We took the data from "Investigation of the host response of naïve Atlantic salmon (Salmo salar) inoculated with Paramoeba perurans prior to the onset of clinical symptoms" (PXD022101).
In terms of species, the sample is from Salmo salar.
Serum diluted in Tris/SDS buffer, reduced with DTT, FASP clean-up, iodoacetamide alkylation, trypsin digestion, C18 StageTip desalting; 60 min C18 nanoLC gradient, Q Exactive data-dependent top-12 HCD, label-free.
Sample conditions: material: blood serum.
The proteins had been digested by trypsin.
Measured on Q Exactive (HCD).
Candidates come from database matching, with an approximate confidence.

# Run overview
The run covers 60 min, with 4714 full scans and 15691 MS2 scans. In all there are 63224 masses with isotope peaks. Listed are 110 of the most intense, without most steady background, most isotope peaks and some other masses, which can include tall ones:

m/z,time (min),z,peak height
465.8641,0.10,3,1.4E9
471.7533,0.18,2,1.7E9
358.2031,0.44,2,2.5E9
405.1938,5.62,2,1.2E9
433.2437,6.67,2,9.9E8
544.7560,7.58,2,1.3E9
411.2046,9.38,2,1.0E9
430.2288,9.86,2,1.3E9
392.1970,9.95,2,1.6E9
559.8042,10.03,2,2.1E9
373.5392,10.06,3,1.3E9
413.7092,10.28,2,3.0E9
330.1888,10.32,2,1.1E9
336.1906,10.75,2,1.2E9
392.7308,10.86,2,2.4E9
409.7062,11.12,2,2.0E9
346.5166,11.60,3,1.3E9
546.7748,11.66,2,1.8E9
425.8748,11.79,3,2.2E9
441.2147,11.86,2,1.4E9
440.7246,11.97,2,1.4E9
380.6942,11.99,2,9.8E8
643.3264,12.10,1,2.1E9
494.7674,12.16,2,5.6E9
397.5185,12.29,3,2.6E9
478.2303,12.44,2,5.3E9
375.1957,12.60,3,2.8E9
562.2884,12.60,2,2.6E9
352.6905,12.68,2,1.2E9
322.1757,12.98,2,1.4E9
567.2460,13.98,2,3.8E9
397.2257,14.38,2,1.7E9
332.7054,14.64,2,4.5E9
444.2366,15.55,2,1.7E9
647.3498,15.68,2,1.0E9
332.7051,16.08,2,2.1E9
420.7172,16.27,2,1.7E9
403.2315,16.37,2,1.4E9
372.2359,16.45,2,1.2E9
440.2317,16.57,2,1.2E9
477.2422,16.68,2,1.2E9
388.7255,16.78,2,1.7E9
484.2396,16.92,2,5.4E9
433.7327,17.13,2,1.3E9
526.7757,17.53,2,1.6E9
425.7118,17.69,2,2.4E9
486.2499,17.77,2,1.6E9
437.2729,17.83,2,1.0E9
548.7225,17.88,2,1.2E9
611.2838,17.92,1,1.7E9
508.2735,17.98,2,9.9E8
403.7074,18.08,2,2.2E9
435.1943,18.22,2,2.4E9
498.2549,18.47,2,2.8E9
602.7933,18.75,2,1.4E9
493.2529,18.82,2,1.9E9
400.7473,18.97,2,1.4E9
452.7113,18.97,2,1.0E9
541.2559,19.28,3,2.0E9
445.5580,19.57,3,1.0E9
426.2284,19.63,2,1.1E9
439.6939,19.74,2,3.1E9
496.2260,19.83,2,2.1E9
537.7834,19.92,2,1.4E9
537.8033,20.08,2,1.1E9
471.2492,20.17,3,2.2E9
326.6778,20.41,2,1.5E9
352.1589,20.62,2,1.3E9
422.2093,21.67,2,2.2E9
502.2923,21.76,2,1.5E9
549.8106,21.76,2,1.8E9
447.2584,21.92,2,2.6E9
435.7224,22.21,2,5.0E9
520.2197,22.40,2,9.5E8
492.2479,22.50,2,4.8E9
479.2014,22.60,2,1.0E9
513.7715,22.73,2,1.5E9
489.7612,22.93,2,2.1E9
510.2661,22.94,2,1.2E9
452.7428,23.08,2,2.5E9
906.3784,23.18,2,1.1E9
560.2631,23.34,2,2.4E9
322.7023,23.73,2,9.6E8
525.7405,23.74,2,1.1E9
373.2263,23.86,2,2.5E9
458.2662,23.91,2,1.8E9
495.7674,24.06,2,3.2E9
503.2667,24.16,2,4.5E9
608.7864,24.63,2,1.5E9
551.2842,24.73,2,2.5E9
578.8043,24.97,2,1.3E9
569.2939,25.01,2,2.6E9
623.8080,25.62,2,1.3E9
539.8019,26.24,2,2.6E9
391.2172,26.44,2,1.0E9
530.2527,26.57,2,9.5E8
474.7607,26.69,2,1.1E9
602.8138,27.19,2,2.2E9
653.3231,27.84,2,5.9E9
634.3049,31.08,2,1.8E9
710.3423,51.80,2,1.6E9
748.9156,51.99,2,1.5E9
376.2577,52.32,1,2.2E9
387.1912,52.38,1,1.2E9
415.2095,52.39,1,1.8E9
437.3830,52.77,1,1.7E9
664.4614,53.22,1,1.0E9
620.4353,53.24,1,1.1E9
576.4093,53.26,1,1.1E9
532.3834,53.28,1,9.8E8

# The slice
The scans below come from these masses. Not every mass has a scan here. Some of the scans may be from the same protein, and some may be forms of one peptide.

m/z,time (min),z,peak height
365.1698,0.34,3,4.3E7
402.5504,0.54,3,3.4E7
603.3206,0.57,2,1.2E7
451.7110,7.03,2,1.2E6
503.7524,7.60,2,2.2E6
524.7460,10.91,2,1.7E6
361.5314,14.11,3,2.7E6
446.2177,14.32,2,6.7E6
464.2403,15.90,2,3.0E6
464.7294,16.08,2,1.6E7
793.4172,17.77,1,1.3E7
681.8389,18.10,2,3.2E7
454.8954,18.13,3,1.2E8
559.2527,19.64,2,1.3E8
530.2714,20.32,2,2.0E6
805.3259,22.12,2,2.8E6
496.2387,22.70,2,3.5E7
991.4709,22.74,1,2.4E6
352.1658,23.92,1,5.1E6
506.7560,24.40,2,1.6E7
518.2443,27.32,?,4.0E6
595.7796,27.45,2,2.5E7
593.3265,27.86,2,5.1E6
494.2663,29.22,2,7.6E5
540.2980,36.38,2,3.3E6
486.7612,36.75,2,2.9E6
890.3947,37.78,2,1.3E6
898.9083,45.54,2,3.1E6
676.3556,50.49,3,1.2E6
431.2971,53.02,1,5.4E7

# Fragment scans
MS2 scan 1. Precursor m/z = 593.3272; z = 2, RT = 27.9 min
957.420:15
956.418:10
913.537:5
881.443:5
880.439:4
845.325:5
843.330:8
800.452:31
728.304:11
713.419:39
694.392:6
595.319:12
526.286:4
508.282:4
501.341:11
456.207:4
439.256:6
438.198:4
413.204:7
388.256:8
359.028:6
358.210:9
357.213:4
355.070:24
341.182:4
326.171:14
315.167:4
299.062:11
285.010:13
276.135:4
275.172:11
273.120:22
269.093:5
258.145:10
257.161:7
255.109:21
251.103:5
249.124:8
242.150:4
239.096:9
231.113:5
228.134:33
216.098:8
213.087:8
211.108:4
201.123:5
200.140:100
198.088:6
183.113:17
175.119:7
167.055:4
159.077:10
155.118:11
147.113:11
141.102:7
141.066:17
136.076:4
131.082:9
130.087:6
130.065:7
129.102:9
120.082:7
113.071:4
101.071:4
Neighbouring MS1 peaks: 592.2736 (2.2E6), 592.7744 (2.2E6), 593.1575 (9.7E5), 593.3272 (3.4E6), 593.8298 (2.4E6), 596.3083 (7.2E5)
Match: GTNLSPDLLQK (confidence 0.99)
Peaks accounted for: 101.07 [immonium Q], 129.10 [y1-H2O+], 130.09 [y1-NH3+], 131.08 [a2+], 141.07 [b2-H2O+], 147.11 [y1+], 159.08 [b2+], 255.11 [b3-H2O+], 257.16 [y2-H2O+], 258.15 [y2-NH3+], 273.12 [b3+], 275.17 [y2+], 315.17 [internal NLS], 326.17 [internal PDL], 357.21 [y6++], 388.26 [y3+], 413.20 [internal LSPD], 439.26 [internal PDLL], 456.21 [b5-NH3+], 501.34 [y4+], 713.42 [y6+], 800.45 [y7+], 913.54 [y8+]

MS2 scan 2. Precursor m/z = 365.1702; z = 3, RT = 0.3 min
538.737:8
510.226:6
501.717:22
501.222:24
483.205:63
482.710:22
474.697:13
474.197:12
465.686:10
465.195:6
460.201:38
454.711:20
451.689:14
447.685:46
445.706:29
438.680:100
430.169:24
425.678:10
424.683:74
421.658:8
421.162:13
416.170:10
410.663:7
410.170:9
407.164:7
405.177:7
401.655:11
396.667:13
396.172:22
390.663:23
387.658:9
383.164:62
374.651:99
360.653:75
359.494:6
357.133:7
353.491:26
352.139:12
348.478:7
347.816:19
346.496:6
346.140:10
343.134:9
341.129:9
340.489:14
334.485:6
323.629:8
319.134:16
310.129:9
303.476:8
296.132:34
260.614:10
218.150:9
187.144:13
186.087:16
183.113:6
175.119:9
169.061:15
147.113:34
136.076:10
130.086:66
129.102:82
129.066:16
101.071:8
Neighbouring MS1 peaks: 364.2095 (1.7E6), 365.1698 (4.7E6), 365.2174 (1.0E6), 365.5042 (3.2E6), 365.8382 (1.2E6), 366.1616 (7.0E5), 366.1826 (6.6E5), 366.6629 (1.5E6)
Match: GQVGPAAEQAK + a calcium ion in place of two protons (+37.947 Da) (site open) (confidence 0.25) or other (confidence 0.75)
Peaks accounted for: 101.07 [immonium Q], 129.10 [y1-H2O+], 130.09 [y1-NH3+], 147.11 [y1+], 169.06 [b2-NH3+], 186.09 [b2+], 218.15 [y2+], 303.48 [y9+++], 319.13 [y6-H2O++], 359.49 [p-NH3+++], 396.17 [y8-H2O++], 396.67 [y8-NH3++], 405.18 [y8++], 445.71 [y9-H2O++], 454.71 [y9++], 510.23 [y10-NH3++]

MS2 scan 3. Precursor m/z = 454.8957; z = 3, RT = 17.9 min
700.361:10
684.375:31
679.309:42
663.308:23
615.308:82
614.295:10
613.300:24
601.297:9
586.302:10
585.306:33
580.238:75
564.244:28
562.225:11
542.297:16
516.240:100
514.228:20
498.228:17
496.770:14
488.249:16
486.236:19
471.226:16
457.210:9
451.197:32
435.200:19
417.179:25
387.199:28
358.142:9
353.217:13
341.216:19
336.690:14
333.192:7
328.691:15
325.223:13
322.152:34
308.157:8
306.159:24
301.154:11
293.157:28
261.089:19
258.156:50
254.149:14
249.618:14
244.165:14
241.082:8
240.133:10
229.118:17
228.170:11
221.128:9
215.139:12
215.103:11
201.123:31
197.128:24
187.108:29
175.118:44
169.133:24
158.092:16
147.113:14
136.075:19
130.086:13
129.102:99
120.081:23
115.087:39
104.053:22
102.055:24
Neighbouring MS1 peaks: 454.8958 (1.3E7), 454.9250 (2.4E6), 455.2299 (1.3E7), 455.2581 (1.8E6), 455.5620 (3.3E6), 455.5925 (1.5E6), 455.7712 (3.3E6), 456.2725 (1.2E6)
Match: VKMEPVVEEM[Oxidation]R (confidence 0.98)
Peaks accounted for: 102.06 [immonium E], 104.05 [immonium M], 158.09 [y1-NH3+], 175.12 [y1+], 228.17 [b2+], 258.16 [y2-CH4SO+], 293.16 [b5++], 322.15 [y2+], 358.14 [internal MEP], 387.20 [y3-CH4SO+], 451.20 [y3+], 457.21 [internal MEPV], 471.23 [b4-NH3+], 486.24 [internal KMEP], 488.25 [b4+], 516.24 [y4-CH4SO+], 562.23 [y4-H2O+], 580.24 [y4+], 585.31 [b5+], 615.31 [y5-CH4SO+], 679.31 [y5+], 684.38 [b6+]

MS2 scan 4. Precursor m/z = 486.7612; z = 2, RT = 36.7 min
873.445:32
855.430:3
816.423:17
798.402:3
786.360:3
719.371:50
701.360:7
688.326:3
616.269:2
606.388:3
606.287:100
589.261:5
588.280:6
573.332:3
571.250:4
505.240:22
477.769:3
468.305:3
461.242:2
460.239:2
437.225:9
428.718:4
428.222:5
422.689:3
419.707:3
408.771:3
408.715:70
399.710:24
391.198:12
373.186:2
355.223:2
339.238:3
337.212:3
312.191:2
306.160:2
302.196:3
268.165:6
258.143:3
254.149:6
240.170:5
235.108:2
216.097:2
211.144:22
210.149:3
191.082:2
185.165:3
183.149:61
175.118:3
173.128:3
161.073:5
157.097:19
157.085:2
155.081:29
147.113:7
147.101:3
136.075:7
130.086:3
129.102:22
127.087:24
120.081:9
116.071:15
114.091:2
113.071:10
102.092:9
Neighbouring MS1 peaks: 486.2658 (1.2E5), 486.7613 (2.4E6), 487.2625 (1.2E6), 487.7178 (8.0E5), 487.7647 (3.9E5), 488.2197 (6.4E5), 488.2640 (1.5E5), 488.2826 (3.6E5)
Match: VGPLTND[Dehydrated]FK (confidence 0.90)
Peaks accounted for: 120.08 [immonium F], 127.09 [internal GP-CO], 129.10 [a2+], 130.09 [y1-NH3+], 147.11 [y1+], 155.08 [internal GP], 157.10 [b2+], 183.15 [internal PL-CO], 211.14 [internal PL], 216.10 [internal TN], 254.15 [b3+], 268.17 [internal GPL], 312.19 [internal PLT], 373.19 [y3-H2O+], 391.20 [y3+], 399.71 [y7-H2O++], 408.72 [y7++], 428.22 [y8-H2O++], 437.23 [y8++], 505.24 [y4+], 588.28 [y5-H2O+], 589.26 [y5-NH3+], 606.29 [y5+], 701.36 [y6-H2O+], 719.37 [y6+], 816.42 [y7+], 855.43 [y8-H2O+], 873.45 [y8+]

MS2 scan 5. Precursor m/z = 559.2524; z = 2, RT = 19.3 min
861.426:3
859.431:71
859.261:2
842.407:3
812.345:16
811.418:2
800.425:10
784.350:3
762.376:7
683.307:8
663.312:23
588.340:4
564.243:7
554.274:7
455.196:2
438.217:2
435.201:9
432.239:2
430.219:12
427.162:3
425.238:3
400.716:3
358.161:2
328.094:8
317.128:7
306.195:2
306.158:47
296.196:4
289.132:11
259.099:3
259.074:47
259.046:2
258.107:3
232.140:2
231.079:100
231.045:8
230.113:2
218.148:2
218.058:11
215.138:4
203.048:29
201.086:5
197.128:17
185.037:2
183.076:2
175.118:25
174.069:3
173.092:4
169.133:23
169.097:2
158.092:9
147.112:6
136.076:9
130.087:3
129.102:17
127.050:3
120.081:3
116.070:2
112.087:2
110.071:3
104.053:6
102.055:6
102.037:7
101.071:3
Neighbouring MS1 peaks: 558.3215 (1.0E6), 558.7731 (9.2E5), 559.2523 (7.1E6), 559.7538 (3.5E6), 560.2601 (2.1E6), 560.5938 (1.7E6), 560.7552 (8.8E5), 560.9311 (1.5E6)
Match: M[Oxidation]E[Dehydrated]PVVEEMR (confidence 0.90)
Peaks accounted for: 102.06 [immonium E], 104.05 [immonium M], 112.09 [immonium R-NH3], 158.09 [y1-NH3+], 169.13 [internal PV-CO], 175.12 [y1+], 197.13 [internal PV], 231.08 [a2+], 259.07 [b2+], 289.13 [y2-NH3+], 296.20 [internal PVV], 306.16 [y2+], 358.16 [internal VEE], 425.24 [internal PVVE], 430.22 [y7++], 435.20 [y3+], 455.20 [b4+], 564.24 [y4+], 663.31 [y5+], 683.31 [b6+], 762.38 [y6+], 784.35 [a7+], 812.35 [b7+], 842.41 [y7-NH3+], 859.43 [y7+]

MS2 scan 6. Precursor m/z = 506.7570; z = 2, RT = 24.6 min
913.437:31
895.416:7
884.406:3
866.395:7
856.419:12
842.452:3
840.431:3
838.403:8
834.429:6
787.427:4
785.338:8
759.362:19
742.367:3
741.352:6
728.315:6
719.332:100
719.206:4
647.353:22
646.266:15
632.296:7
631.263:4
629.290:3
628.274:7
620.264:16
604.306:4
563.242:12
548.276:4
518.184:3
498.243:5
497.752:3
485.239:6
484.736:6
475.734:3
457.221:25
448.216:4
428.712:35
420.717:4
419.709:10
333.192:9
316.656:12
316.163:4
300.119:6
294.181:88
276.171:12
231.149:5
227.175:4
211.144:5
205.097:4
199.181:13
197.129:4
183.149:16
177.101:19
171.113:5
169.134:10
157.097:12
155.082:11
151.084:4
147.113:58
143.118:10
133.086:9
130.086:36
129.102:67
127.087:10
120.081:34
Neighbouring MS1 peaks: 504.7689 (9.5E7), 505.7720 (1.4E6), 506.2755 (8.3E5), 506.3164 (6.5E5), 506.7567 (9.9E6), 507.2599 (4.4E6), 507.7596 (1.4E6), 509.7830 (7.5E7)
Relative to scan 4, the neutral mass is about 39.99 Da heavier. Recurring here: scan 4's b2+ and y1+. Moved by the same mass, divided by the ion's charge: scan 4's y6+ to 759.36, y7+ to 856.42, y7++ to 428.71, y8+ to 913.44, y8++ to 457.22.
Match: VGPLTNDFK and a sodium ion in place of a proton (+21.982 Da), position not fixed by the fragments (confidence 0.90)
Peaks accounted for: 120.08 [immonium F], 127.09 [internal GP-CO], 129.10 [a2+], 130.09 [y1-NH3+], 147.11 [y1+], 155.08 [internal GP], 157.10 [b2+], 183.15 [internal PL-CO], 211.14 [internal PL], 276.17 [y2-H2O+], 294.18 [y2+], 419.71 [y7-H2O++], 428.71 [y7++], 448.22 [y8-H2O++], 457.22 [y8++], 497.75 [p-H2O++], 498.24 [p-NH3++], 563.24 [internal PLTND[Cation:Na]], 628.27 [y5-H2O+], 719.33 [b7+], 741.35 [y6-H2O+], 759.36 [y6+], 838.40 [y7-H2O+], 856.42 [y7+], 866.40 [b8+], 913.44 [y8+]

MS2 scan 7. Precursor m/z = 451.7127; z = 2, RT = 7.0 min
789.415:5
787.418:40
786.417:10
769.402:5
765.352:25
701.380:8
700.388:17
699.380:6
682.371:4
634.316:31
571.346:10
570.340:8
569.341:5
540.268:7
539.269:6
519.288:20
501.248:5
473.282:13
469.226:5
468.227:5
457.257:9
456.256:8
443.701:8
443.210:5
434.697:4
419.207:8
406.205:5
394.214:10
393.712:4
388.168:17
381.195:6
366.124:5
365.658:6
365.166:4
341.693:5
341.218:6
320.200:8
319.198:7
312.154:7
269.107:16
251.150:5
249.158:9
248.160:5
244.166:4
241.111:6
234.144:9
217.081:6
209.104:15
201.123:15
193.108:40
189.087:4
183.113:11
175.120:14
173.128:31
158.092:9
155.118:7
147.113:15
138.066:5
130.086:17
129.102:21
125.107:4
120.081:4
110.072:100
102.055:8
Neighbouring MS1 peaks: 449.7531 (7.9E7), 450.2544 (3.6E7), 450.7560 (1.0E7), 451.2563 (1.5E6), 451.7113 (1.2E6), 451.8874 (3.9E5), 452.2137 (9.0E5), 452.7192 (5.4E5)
Match: HMDLSSGR (confidence 0.99)
Peaks accounted for: 110.07 [immonium H], 158.09 [y1-NH3+], 175.12 [y1+], 241.11 [a2+], 269.11 [b2+], 366.12 [b3-H2O+], 406.21 [y4+], 519.29 [y5+], 634.32 [y6+], 765.35 [y7+]

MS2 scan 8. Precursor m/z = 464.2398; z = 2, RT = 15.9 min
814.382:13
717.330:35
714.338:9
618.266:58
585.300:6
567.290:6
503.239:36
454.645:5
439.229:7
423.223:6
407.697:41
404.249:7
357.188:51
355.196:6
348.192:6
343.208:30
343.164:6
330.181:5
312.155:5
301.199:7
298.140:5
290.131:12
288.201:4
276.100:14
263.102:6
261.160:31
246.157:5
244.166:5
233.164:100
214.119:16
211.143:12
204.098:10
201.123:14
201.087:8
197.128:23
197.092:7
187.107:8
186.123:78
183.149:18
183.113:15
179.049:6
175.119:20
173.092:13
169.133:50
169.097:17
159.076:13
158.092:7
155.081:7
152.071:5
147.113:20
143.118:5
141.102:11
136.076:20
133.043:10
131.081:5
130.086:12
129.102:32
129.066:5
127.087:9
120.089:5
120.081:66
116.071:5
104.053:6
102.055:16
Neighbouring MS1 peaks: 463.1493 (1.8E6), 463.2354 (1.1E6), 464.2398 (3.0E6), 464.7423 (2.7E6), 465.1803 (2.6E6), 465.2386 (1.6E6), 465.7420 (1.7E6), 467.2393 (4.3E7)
Match: LPVDARPC[Carbamidomethyl] (confidence 0.99)
Peaks accounted for: 133.04 [immonium C(cam)], 179.05 [y1+], 183.15 [a2+], 211.14 [b2+], 276.10 [y2+], 312.16 [internal PVD], 407.70 [y7++], 503.24 [y4+], 618.27 [y5+], 717.33 [y6+], 814.38 [y7+]

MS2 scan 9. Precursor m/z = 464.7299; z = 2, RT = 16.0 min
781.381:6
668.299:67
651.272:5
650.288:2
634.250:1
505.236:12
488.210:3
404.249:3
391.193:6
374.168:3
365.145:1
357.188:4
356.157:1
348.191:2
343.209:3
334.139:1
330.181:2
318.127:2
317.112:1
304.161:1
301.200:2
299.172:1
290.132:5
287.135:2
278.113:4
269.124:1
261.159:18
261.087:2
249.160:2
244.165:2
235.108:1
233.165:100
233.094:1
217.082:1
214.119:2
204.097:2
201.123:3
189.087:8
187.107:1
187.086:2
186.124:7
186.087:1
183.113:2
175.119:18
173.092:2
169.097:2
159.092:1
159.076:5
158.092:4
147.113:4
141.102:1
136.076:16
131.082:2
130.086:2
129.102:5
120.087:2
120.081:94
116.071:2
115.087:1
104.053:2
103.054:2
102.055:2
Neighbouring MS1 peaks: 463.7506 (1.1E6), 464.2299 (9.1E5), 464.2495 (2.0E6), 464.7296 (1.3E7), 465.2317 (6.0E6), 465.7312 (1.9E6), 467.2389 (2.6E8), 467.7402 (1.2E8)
Match: FIYNSER (confidence 0.99)
Peaks accounted for: 102.06 [immonium E], 120.08 [immonium F], 136.08 [immonium Y], 158.09 [y1-NH3+], 175.12 [y1+], 189.09 [internal SE-CO], 217.08 [internal SE], 233.17 [a2+], 261.16 [b2+], 278.11 [internal YN], 287.14 [y2-NH3+], 304.16 [y2+], 365.15 [internal YNS], 374.17 [y3-NH3+], 391.19 [y3+], 488.21 [y4-NH3+], 505.24 [y4+], 650.29 [y5-H2O+], 651.27 [y5-NH3+], 668.30 [y5+], 781.38 [y6+]

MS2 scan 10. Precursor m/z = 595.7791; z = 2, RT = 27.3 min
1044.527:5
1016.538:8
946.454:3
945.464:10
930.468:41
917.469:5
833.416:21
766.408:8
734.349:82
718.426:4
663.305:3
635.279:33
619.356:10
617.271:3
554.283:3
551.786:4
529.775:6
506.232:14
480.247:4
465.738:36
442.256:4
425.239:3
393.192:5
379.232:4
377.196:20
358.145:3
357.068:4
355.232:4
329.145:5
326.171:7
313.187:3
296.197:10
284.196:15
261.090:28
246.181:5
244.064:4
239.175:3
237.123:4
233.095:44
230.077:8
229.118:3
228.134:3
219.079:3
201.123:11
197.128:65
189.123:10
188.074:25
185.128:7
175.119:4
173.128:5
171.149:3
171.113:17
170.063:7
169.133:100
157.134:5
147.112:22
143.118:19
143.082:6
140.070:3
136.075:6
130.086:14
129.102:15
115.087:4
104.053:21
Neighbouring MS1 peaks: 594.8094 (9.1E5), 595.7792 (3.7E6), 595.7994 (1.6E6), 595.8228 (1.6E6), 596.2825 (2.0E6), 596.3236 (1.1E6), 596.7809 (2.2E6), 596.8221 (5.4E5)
Match: MEPVVEEMRA (confidence 0.99)
Peaks accounted for: 104.05 [immonium M], 169.13 [internal PV-CO], 197.13 [internal PV], 201.12 [internal VE-CO], 229.12 [internal VE], 233.10 [a2+], 261.09 [b2+], 296.20 [internal PVV], 326.17 [internal EPV], 358.15 [b3+], 377.20 [y3+], 425.24 [internal EPVV], 465.74 [y8++], 554.28 [internal PVVEE], 617.27 [y5-H2O+], 635.28 [y5+], 734.35 [y6+], 833.42 [y7+], 930.47 [y8+]

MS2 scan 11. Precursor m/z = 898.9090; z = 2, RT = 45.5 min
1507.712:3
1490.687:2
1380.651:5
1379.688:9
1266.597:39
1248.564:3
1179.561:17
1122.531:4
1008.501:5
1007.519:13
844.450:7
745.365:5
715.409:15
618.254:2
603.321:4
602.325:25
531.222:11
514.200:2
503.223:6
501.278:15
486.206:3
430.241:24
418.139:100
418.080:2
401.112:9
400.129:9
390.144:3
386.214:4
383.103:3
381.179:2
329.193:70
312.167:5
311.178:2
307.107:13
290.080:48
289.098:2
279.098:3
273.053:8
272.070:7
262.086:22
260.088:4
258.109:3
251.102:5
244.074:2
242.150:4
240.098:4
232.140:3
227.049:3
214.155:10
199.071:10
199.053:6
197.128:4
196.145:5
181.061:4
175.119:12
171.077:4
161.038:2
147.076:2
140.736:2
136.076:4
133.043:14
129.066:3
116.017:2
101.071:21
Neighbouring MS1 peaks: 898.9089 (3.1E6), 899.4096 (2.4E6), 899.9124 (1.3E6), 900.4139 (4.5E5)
Match: C[Carbamidomethyl]EQISGDYELTATPGR (confidence 0.99)
Peaks accounted for: 101.07 [immonium Q], 133.04 [a1+], 136.08 [immonium Y], 175.12 [y1+], 214.16 [internal QI-CO], 232.14 [y2+], 240.10 [internal EQ-H2O], 242.15 [internal QI], 251.10 [internal DY-CO], 258.11 [internal EQ], 260.09 [internal SGD], 262.09 [a2+], 272.07 [b2-H2O+], 279.10 [internal DY], 290.08 [b2+], 312.17 [y3-NH3+], 329.19 [y3+], 390.14 [a3+], 400.13 [b3-H2O+], 401.11 [b3-NH3+], 418.14 [b3+], 430.24 [y4+], 501.28 [y5+], 514.20 [b4-NH3+], 531.22 [b4+], 602.33 [y6+], 618.25 [b5+], 715.41 [y7+], 745.37 [y14-H2O++], 844.45 [y8+], 1007.52 [y9+], 1179.56 [y11+], 1266.60 [y12+], 1379.69 [y13+]

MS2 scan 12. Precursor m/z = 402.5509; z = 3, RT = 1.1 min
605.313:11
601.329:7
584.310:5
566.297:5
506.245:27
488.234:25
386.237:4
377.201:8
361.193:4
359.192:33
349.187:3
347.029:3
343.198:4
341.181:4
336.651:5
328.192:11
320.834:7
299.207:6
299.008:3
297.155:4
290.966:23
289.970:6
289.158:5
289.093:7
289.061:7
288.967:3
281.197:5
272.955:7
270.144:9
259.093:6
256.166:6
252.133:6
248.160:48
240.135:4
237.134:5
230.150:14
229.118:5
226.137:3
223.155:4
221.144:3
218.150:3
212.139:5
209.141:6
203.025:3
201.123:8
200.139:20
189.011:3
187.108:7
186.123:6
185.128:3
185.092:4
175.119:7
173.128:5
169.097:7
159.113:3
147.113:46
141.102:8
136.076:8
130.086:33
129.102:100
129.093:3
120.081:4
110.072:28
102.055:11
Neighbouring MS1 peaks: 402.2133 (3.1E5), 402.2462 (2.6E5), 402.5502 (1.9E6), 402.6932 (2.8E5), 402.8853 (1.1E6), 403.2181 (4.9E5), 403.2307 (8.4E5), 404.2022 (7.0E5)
Match: AKVSTNVEETK (confidence 0.99)
Peaks accounted for: 102.06 [immonium E], 129.10 [y1-H2O+], 130.09 [y1-NH3+], 141.10 [b3-H2O++], 147.11 [y1+], 159.11 [internal VS-CO], 169.10 [internal VS-H2O], 187.11 [internal VS], 200.14 [b2+], 201.12 [internal VE-CO], 229.12 [internal VE], 230.15 [y2-H2O+], 248.16 [y2+], 259.09 [internal EE], 281.20 [b3-H2O+], 299.21 [b3+], 359.19 [y3-H2O+], 377.20 [y3+], 386.24 [b4+], 488.23 [y4-H2O+], 506.25 [y4+], 601.33 [b6+], 605.31 [y5+]

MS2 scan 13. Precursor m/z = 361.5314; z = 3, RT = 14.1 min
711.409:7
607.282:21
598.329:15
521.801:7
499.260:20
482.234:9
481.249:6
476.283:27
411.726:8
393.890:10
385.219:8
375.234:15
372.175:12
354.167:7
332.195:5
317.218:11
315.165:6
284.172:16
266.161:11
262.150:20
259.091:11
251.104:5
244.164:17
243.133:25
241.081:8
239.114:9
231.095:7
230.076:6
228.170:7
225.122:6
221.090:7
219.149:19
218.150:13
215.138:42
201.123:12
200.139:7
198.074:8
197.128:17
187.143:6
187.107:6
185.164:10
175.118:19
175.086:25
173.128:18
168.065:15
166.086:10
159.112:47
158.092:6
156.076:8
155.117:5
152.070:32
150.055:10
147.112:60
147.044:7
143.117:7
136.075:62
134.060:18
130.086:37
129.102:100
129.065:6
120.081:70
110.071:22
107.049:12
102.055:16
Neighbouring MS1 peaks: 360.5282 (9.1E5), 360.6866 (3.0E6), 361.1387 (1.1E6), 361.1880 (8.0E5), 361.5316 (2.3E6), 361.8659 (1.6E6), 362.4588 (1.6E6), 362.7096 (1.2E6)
Match: LEELVNTHK (confidence 0.99)
Peaks accounted for: 102.06 [immonium E], 110.07 [immonium H], 129.10 [y1-H2O+], 130.09 [y1-NH3+], 147.11 [y1+], 215.14 [a2+], 225.12 [b2-H2O+], 243.13 [b2+], 266.16 [y2-H2O+], 284.17 [y2+], 315.17 [internal VNT], 354.17 [b3-H2O+], 372.18 [b3+], 385.22 [y3+], 411.73 [y7-H2O++], 481.25 [y4-H2O+], 482.23 [y4-NH3+], 499.26 [y4+], 598.33 [y5+], 711.41 [y6+]

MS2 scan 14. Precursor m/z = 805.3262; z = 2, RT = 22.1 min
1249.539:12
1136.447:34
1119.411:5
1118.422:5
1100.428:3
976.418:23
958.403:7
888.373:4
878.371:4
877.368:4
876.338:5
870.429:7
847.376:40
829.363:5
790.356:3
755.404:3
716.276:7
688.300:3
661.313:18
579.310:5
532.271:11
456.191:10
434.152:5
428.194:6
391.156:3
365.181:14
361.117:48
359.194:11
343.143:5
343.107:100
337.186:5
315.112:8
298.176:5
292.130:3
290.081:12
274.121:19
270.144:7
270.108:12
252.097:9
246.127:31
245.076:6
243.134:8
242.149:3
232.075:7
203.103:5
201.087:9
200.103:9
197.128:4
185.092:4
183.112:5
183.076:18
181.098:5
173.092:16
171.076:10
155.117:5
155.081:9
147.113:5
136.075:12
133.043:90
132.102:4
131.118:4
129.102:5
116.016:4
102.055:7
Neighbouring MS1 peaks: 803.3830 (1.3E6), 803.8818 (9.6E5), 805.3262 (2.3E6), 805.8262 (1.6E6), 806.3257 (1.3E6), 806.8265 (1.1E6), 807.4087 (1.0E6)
Match: EAC[Carbamidomethyl]LC[Carbamidomethyl]EGEERDEL (confidence 0.99)
Peaks accounted for: 102.06 [a1+], 132.10 [y1+], 133.04 [immonium C(cam)], 173.09 [a2+], 183.08 [b2-H2O+], 201.09 [b2+], 232.08 [internal AC[Carbamidomethyl]], 243.13 [y2-H2O+], 245.08 [internal DE], 246.13 [internal C[Carbamidomethyl]L-CO], 274.12 [internal C[Carbamidomethyl]L], 290.08 [internal C[Carbamidomethyl]E], 343.11 [b3-H2O+], 361.12 [b3+], 434.15 [internal C[Carbamidomethyl]LC[Carbamidomethyl]], 456.19 [b4-H2O+], 532.27 [y4+], 661.31 [y5+], 790.36 [y6+], 829.36 [y7-H2O+], 847.38 [y7+], 958.40 [y8-H2O+], 976.42 [y8+], 1136.45 [y9+], 1249.54 [y10+]

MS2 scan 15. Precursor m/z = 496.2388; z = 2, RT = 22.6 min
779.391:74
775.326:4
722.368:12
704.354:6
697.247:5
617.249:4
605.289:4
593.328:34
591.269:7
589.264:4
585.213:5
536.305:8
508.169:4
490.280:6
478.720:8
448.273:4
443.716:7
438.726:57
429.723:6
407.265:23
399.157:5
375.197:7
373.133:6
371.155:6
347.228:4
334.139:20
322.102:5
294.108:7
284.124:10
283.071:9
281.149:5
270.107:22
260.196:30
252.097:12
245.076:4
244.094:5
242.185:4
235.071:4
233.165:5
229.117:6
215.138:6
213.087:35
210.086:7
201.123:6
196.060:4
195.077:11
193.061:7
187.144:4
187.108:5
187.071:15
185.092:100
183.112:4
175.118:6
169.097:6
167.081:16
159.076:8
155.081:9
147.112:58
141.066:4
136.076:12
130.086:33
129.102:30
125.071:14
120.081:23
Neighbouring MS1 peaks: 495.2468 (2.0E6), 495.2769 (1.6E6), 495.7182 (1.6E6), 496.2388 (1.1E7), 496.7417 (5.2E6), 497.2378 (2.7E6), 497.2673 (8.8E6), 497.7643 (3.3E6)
Match: DPGEGEFLK (confidence 0.99)
Peaks accounted for: 120.08 [immonium F], 129.10 [y1-H2O+], 130.09 [y1-NH3+], 147.11 [y1+], 155.08 [internal PG], 159.08 [internal GE-CO], 185.09 [a2+], 187.07 [internal GE], 195.08 [b2-H2O+], 213.09 [b2+], 242.19 [y2-H2O+], 244.09 [internal GEG], 252.10 [b3-H2O+], 260.20 [y2+], 270.11 [b3+], 284.12 [internal PGE], 334.14 [internal GEF], 373.13 [internal GEGE], 407.27 [y3+], 429.72 [y8-H2O++], 438.73 [y8++], 536.31 [y4+], 585.21 [b6+], 593.33 [y5+], 704.35 [y6-H2O+], 722.37 [y6+], 779.39 [y7+]

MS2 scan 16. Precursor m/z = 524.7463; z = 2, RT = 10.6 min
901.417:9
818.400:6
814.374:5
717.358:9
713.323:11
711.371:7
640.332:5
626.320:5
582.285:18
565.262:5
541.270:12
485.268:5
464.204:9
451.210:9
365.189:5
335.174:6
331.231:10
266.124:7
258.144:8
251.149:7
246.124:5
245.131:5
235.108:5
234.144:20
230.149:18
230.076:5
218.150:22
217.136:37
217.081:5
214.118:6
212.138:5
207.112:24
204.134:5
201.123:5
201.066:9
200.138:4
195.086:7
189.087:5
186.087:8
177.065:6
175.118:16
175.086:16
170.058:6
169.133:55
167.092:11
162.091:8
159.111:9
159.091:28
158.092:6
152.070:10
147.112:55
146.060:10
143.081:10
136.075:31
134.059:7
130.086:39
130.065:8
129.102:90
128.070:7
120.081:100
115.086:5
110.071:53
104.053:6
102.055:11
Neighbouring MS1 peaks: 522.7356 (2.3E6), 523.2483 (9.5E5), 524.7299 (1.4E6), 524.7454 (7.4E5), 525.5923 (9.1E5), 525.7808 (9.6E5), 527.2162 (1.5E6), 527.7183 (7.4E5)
Match: none found

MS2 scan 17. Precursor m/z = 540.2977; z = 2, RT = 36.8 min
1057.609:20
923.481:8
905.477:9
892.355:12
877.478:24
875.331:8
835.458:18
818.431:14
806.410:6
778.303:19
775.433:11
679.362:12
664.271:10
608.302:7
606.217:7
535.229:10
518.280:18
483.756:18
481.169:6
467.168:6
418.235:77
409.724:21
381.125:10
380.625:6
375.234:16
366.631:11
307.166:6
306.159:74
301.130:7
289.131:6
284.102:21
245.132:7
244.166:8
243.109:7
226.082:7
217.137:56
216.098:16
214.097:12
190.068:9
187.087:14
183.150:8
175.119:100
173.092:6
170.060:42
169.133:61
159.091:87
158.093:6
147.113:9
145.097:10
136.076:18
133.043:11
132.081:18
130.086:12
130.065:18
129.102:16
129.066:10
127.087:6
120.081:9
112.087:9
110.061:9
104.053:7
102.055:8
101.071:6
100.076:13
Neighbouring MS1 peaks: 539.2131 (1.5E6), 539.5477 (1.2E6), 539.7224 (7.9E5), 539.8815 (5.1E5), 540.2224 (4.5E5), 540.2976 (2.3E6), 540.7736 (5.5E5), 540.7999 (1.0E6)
Match: LMPIVETVR and a sodium ion in place of a proton (+21.982 Da), position not fixed by the fragments (confidence 0.90)
Peaks accounted for: 104.05 [immonium M], 112.09 [immonium R-NH3], 158.09 [y1-NH3+], 175.12 [y1+], 217.14 [a2+], 245.13 [b2+], 375.23 [y3+], 409.72 [y7-NH3++], 418.24 [y7++], 483.76 [y8++], 608.30 [y5-NH3+], 806.41 [b7+], 818.43 [y7-NH3+], 835.46 [y7+], 877.48 [a8+], 905.48 [b8+]

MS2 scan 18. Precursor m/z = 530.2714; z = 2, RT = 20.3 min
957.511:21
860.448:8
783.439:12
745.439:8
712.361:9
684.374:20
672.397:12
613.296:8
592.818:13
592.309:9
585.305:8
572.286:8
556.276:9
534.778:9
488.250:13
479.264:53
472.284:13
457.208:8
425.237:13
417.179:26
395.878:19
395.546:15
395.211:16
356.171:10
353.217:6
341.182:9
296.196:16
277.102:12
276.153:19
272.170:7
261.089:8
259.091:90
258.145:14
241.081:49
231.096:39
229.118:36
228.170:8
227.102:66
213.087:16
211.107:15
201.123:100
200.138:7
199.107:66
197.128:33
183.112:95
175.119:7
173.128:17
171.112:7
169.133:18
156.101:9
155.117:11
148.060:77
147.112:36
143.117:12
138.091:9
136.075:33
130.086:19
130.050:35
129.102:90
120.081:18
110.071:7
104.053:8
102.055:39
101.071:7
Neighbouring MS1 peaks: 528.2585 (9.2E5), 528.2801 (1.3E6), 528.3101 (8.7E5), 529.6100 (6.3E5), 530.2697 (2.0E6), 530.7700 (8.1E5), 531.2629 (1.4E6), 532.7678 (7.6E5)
Compared with scan 3, this peptide measures about 303.14 Da lighter. Shared peaks include scan 3's b2+, b4+, b5+ and b6+. Moved by the same mass: that scan's y3+ to 148.06 (y1+ here), y4+ to 277.10 (y2+ here).
Match: VKMEPVVEE (confidence 0.99)
Peaks accounted for: 102.06 [immonium E], 104.05 [immonium M], 130.05 [y1-H2O+], 148.06 [y1+], 228.17 [b2+], 259.09 [y2-H2O+], 277.10 [y2+], 488.25 [b4+], 572.29 [y5+], 585.31 [b5+], 684.37 [b6+], 783.44 [b7+]

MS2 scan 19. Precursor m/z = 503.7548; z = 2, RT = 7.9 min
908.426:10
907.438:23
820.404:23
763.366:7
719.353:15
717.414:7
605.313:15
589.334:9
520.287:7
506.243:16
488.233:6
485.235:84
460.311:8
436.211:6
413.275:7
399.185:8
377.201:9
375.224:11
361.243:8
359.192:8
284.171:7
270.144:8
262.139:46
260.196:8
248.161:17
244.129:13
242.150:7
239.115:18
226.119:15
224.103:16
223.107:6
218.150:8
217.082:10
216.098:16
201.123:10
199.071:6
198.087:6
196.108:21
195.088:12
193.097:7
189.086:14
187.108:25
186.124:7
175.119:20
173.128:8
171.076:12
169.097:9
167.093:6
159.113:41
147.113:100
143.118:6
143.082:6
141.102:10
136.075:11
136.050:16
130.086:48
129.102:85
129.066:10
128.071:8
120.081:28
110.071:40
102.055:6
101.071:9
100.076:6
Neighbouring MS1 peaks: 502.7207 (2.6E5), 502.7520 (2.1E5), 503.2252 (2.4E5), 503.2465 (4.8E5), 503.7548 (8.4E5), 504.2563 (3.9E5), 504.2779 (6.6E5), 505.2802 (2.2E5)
Against scan 12, this peptide measures about 199.14 Da lighter. The peaks in common include scan 12's y1+, y2+, y3+, y4+ and y5+. Shifted by that mass: that scan's b4+ to 187.11 (b2+ here).
Match: VSTNVEETK (confidence 0.99)
Peaks accounted for: 102.06 [immonium E], 129.10 [y1-H2O+], 130.09 [y1-NH3+], 147.11 [y1+], 159.11 [a2+], 169.10 [b2-H2O+], 187.11 [b2+], 248.16 [y2+], 270.14 [b3-H2O+], 359.19 [y3-H2O+], 377.20 [y3+], 488.23 [y4-H2O+], 506.24 [y4+], 605.31 [y5+], 719.35 [y6+], 820.40 [y7+], 907.44 [y8+]

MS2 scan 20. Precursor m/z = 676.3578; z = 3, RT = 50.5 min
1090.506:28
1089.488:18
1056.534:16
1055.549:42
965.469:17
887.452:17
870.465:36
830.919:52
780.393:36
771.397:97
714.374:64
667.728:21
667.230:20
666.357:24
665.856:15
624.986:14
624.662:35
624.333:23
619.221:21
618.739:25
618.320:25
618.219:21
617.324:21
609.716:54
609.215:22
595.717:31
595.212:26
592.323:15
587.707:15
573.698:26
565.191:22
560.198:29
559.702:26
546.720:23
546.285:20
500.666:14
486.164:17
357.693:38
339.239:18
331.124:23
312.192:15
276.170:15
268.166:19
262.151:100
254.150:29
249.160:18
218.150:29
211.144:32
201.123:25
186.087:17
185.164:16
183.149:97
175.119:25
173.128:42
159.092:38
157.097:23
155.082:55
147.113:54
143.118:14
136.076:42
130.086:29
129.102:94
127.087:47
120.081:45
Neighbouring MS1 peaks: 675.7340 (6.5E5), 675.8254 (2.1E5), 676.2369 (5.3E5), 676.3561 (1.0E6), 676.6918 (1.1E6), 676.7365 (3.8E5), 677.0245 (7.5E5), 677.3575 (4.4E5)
Relative to scan 4, this peptide measures about 1054.54 Da heavier. Shared peaks include that scan's b2+, b3+ and y1+.
Match: VGPLTNDFKGQVGPAAEQAK (confidence 0.99)
Peaks accounted for: 120.08 [immonium F], 129.10 [a2+], 130.09 [y1-NH3+], 147.11 [y1+], 157.10 [b2+], 201.12 [y2-NH3+], 218.15 [y2+], 254.15 [b3+], 268.17 [internal GPL], 312.19 [internal PLT], 331.12 [internal TND], 357.69 [y7++], 546.29 [y5+], 592.32 [y12++], 617.32 [y6+], 665.86 [y13++], 666.36 [y13++ iso1], 714.37 [y7+], 771.40 [y8+], 780.39 [y15++], 830.92 [y16++], 870.47 [y9+], 887.45 [y17++], 1055.55 [y11+]

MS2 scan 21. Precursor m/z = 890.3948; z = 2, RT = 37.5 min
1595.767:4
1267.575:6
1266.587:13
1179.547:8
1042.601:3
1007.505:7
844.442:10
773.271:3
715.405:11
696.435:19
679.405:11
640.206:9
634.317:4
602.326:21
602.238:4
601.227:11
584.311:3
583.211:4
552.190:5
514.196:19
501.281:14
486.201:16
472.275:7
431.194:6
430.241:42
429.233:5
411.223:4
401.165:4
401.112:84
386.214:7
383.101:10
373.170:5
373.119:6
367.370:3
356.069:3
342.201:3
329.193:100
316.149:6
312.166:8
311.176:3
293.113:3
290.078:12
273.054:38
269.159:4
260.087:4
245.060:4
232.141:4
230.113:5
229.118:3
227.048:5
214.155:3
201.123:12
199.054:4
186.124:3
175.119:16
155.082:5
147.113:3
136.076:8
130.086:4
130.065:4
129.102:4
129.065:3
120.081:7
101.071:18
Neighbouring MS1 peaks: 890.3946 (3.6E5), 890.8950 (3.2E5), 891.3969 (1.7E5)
Against scan 11, the neutral mass is about 17.03 Da lighter. Recurring here: that scan's y4+, y5+, y6+, y7+, y8+, y9+, y11+ and y12+. Moved by the same mass: that scan's b2+ to 273.05, b3+ to 401.11, b4+ to 514.20, b5+ to 601.23.
Match: C[Pyro-carbamidomethyl]EQISGDYELTATPGR (confidence 0.75) or other (confidence 0.25)
Peaks accounted for: 101.07 [immonium Q], 136.08 [immonium Y], 155.08 [internal PG], 175.12 [y1+], 201.12 [internal IS], 232.14 [y2+], 245.06 [a2+], 260.09 [internal SGD], 273.05 [b2+], 293.11 [internal YE], 312.17 [y3-NH3+], 329.19 [y3+], 373.12 [a3+], 373.17 [internal ISGD], 383.10 [b3-H2O+], 401.11 [b3+], 430.24 [y4+], 486.20 [a4+], 501.28 [y5+], 514.20 [b4+], 583.21 [b5-H2O+], 584.31 [y6-H2O+], 601.23 [b5+], 602.33 [y6+], 715.41 [y7+], 773.27 [b7+], 844.44 [y8+], 1007.51 [y9+], 1179.55 [y11+], 1266.59 [y12+]

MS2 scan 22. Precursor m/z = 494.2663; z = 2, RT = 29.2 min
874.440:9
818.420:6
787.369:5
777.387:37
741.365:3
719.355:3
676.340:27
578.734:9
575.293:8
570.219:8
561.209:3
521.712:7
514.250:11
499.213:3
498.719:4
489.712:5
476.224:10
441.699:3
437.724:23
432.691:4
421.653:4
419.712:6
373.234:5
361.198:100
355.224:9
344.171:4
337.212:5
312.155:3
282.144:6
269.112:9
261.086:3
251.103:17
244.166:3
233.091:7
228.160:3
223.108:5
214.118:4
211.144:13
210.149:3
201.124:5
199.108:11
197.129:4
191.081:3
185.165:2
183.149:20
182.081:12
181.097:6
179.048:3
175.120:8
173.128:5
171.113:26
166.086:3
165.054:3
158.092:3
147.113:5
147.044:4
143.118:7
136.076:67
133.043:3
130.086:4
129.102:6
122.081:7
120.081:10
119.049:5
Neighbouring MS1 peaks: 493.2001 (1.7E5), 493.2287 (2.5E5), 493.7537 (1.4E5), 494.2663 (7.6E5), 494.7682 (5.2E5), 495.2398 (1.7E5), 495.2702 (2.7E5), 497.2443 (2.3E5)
Match: LPTTVDWR (confidence 0.99)
Peaks accounted for: 158.09 [y1-NH3+], 171.11 [internal PT-CO], 173.13 [internal TV-CO], 175.12 [y1+], 181.10 [internal PT-H2O], 183.15 [a2+], 199.11 [internal PT], 201.12 [internal TV], 211.14 [b2+], 344.17 [y2-NH3+], 361.20 [y2+], 437.72 [y7++], 476.22 [y3+], 514.25 [internal PTTVD], 575.29 [y4+], 676.34 [y5+], 777.39 [y6+], 874.44 [y7+]

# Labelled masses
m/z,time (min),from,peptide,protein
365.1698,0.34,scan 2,"GQVGPAAEQAK plus a calcium ion in place of two protons (+37.947 Da), site not determined (only a guess)","APOA1, if the peptide is right"
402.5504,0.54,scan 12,AKVSTNVEETK,APOA1
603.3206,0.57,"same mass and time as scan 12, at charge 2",AKVSTNVEETK,APOA1
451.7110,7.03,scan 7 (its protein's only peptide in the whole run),HMDLSSGR,fbln5 (rests on one peptide)
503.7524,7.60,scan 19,VSTNVEETK,APOA1
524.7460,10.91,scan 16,unknown,-
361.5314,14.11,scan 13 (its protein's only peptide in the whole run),LEELVNTHK,Thioredoxin (A0ABM3EMQ1) (rests on one peptide)
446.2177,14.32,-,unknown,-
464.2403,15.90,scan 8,LPVDARPC[Carbamidomethyl],Protein AMBP (A0A1S3LTS1)
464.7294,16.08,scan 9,FIYNSER,LIPO
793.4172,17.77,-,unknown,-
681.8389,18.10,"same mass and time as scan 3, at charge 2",VKMEPVVEEM[Oxidation]R,APOA1
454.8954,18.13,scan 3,VKMEPVVEEM[Oxidation]R,APOA1
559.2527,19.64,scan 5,M[Oxidation]E[Dehydrated]PVVEEMR,APOA1
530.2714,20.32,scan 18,VKMEPVVEE,APOA1
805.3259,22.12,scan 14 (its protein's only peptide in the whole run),EAC[Carbamidomethyl]LC[Carbamidomethyl]EGEERDEL,PG12B (rests on one peptide)
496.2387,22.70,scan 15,DPGEGEFLK,Protein AMBP (A0A1S3LTS1)
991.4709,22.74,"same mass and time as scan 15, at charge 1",DPGEGEFLK,Protein AMBP (A0A1S3LTS1)
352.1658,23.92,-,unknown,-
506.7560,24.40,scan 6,"VGPLTNDFK, carrying a sodium ion in place of a proton (+21.982 Da) at an undetermined site",APOA1
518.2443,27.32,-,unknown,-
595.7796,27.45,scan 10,MEPVVEEMRA,APOA1
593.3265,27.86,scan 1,GTNLSPDLLQK,LIPO
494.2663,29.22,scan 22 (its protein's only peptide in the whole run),LPTTVDWR,Procathepsin L (A0A1S3KLI1) (rests on one peptide)
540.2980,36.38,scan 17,"LMPIVETVR, carrying a sodium ion in place of a proton (+21.982 Da) at an undetermined site",APOA1
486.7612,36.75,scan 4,VGPLTND[Dehydrated]FK,APOA1
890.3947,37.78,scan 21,C[Pyro-carbamidomethyl]EQISGDYELTATPGR (uncertain),"Protein AMBP (A0A1S3LTS1), if the peptide is right"
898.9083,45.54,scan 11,C[Carbamidomethyl]EQISGDYELTATPGR,Protein AMBP (A0A1S3LTS1)
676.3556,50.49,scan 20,VGPLTNDFKGQVGPAAEQAK,APOA1
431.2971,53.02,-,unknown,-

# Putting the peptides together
- Scans 1 and 9: 2 peptides of Lipocalin (LIPO, B5XB90). These scans cover residues 100-106 and 144-154 of its 181 residues.
- Scans 3, 4, 5, 6, 10, 12, 17, 18, 19 and 20: 9 peptides of Apolipoprotein A-I (APOA1, B5XBH3). These scans cover residues 159-180, 183-191 and 227-246 of its 262 residues. Scan 2 may belong here too.
- Scans 8, 11 and 15: 3 peptides of Protein AMBP (LOC100136563, A0A1S3LTS1). These scans cover residues 90-105, 293-300 and 346-354 of its 356 residues. Scan 21 may belong here too.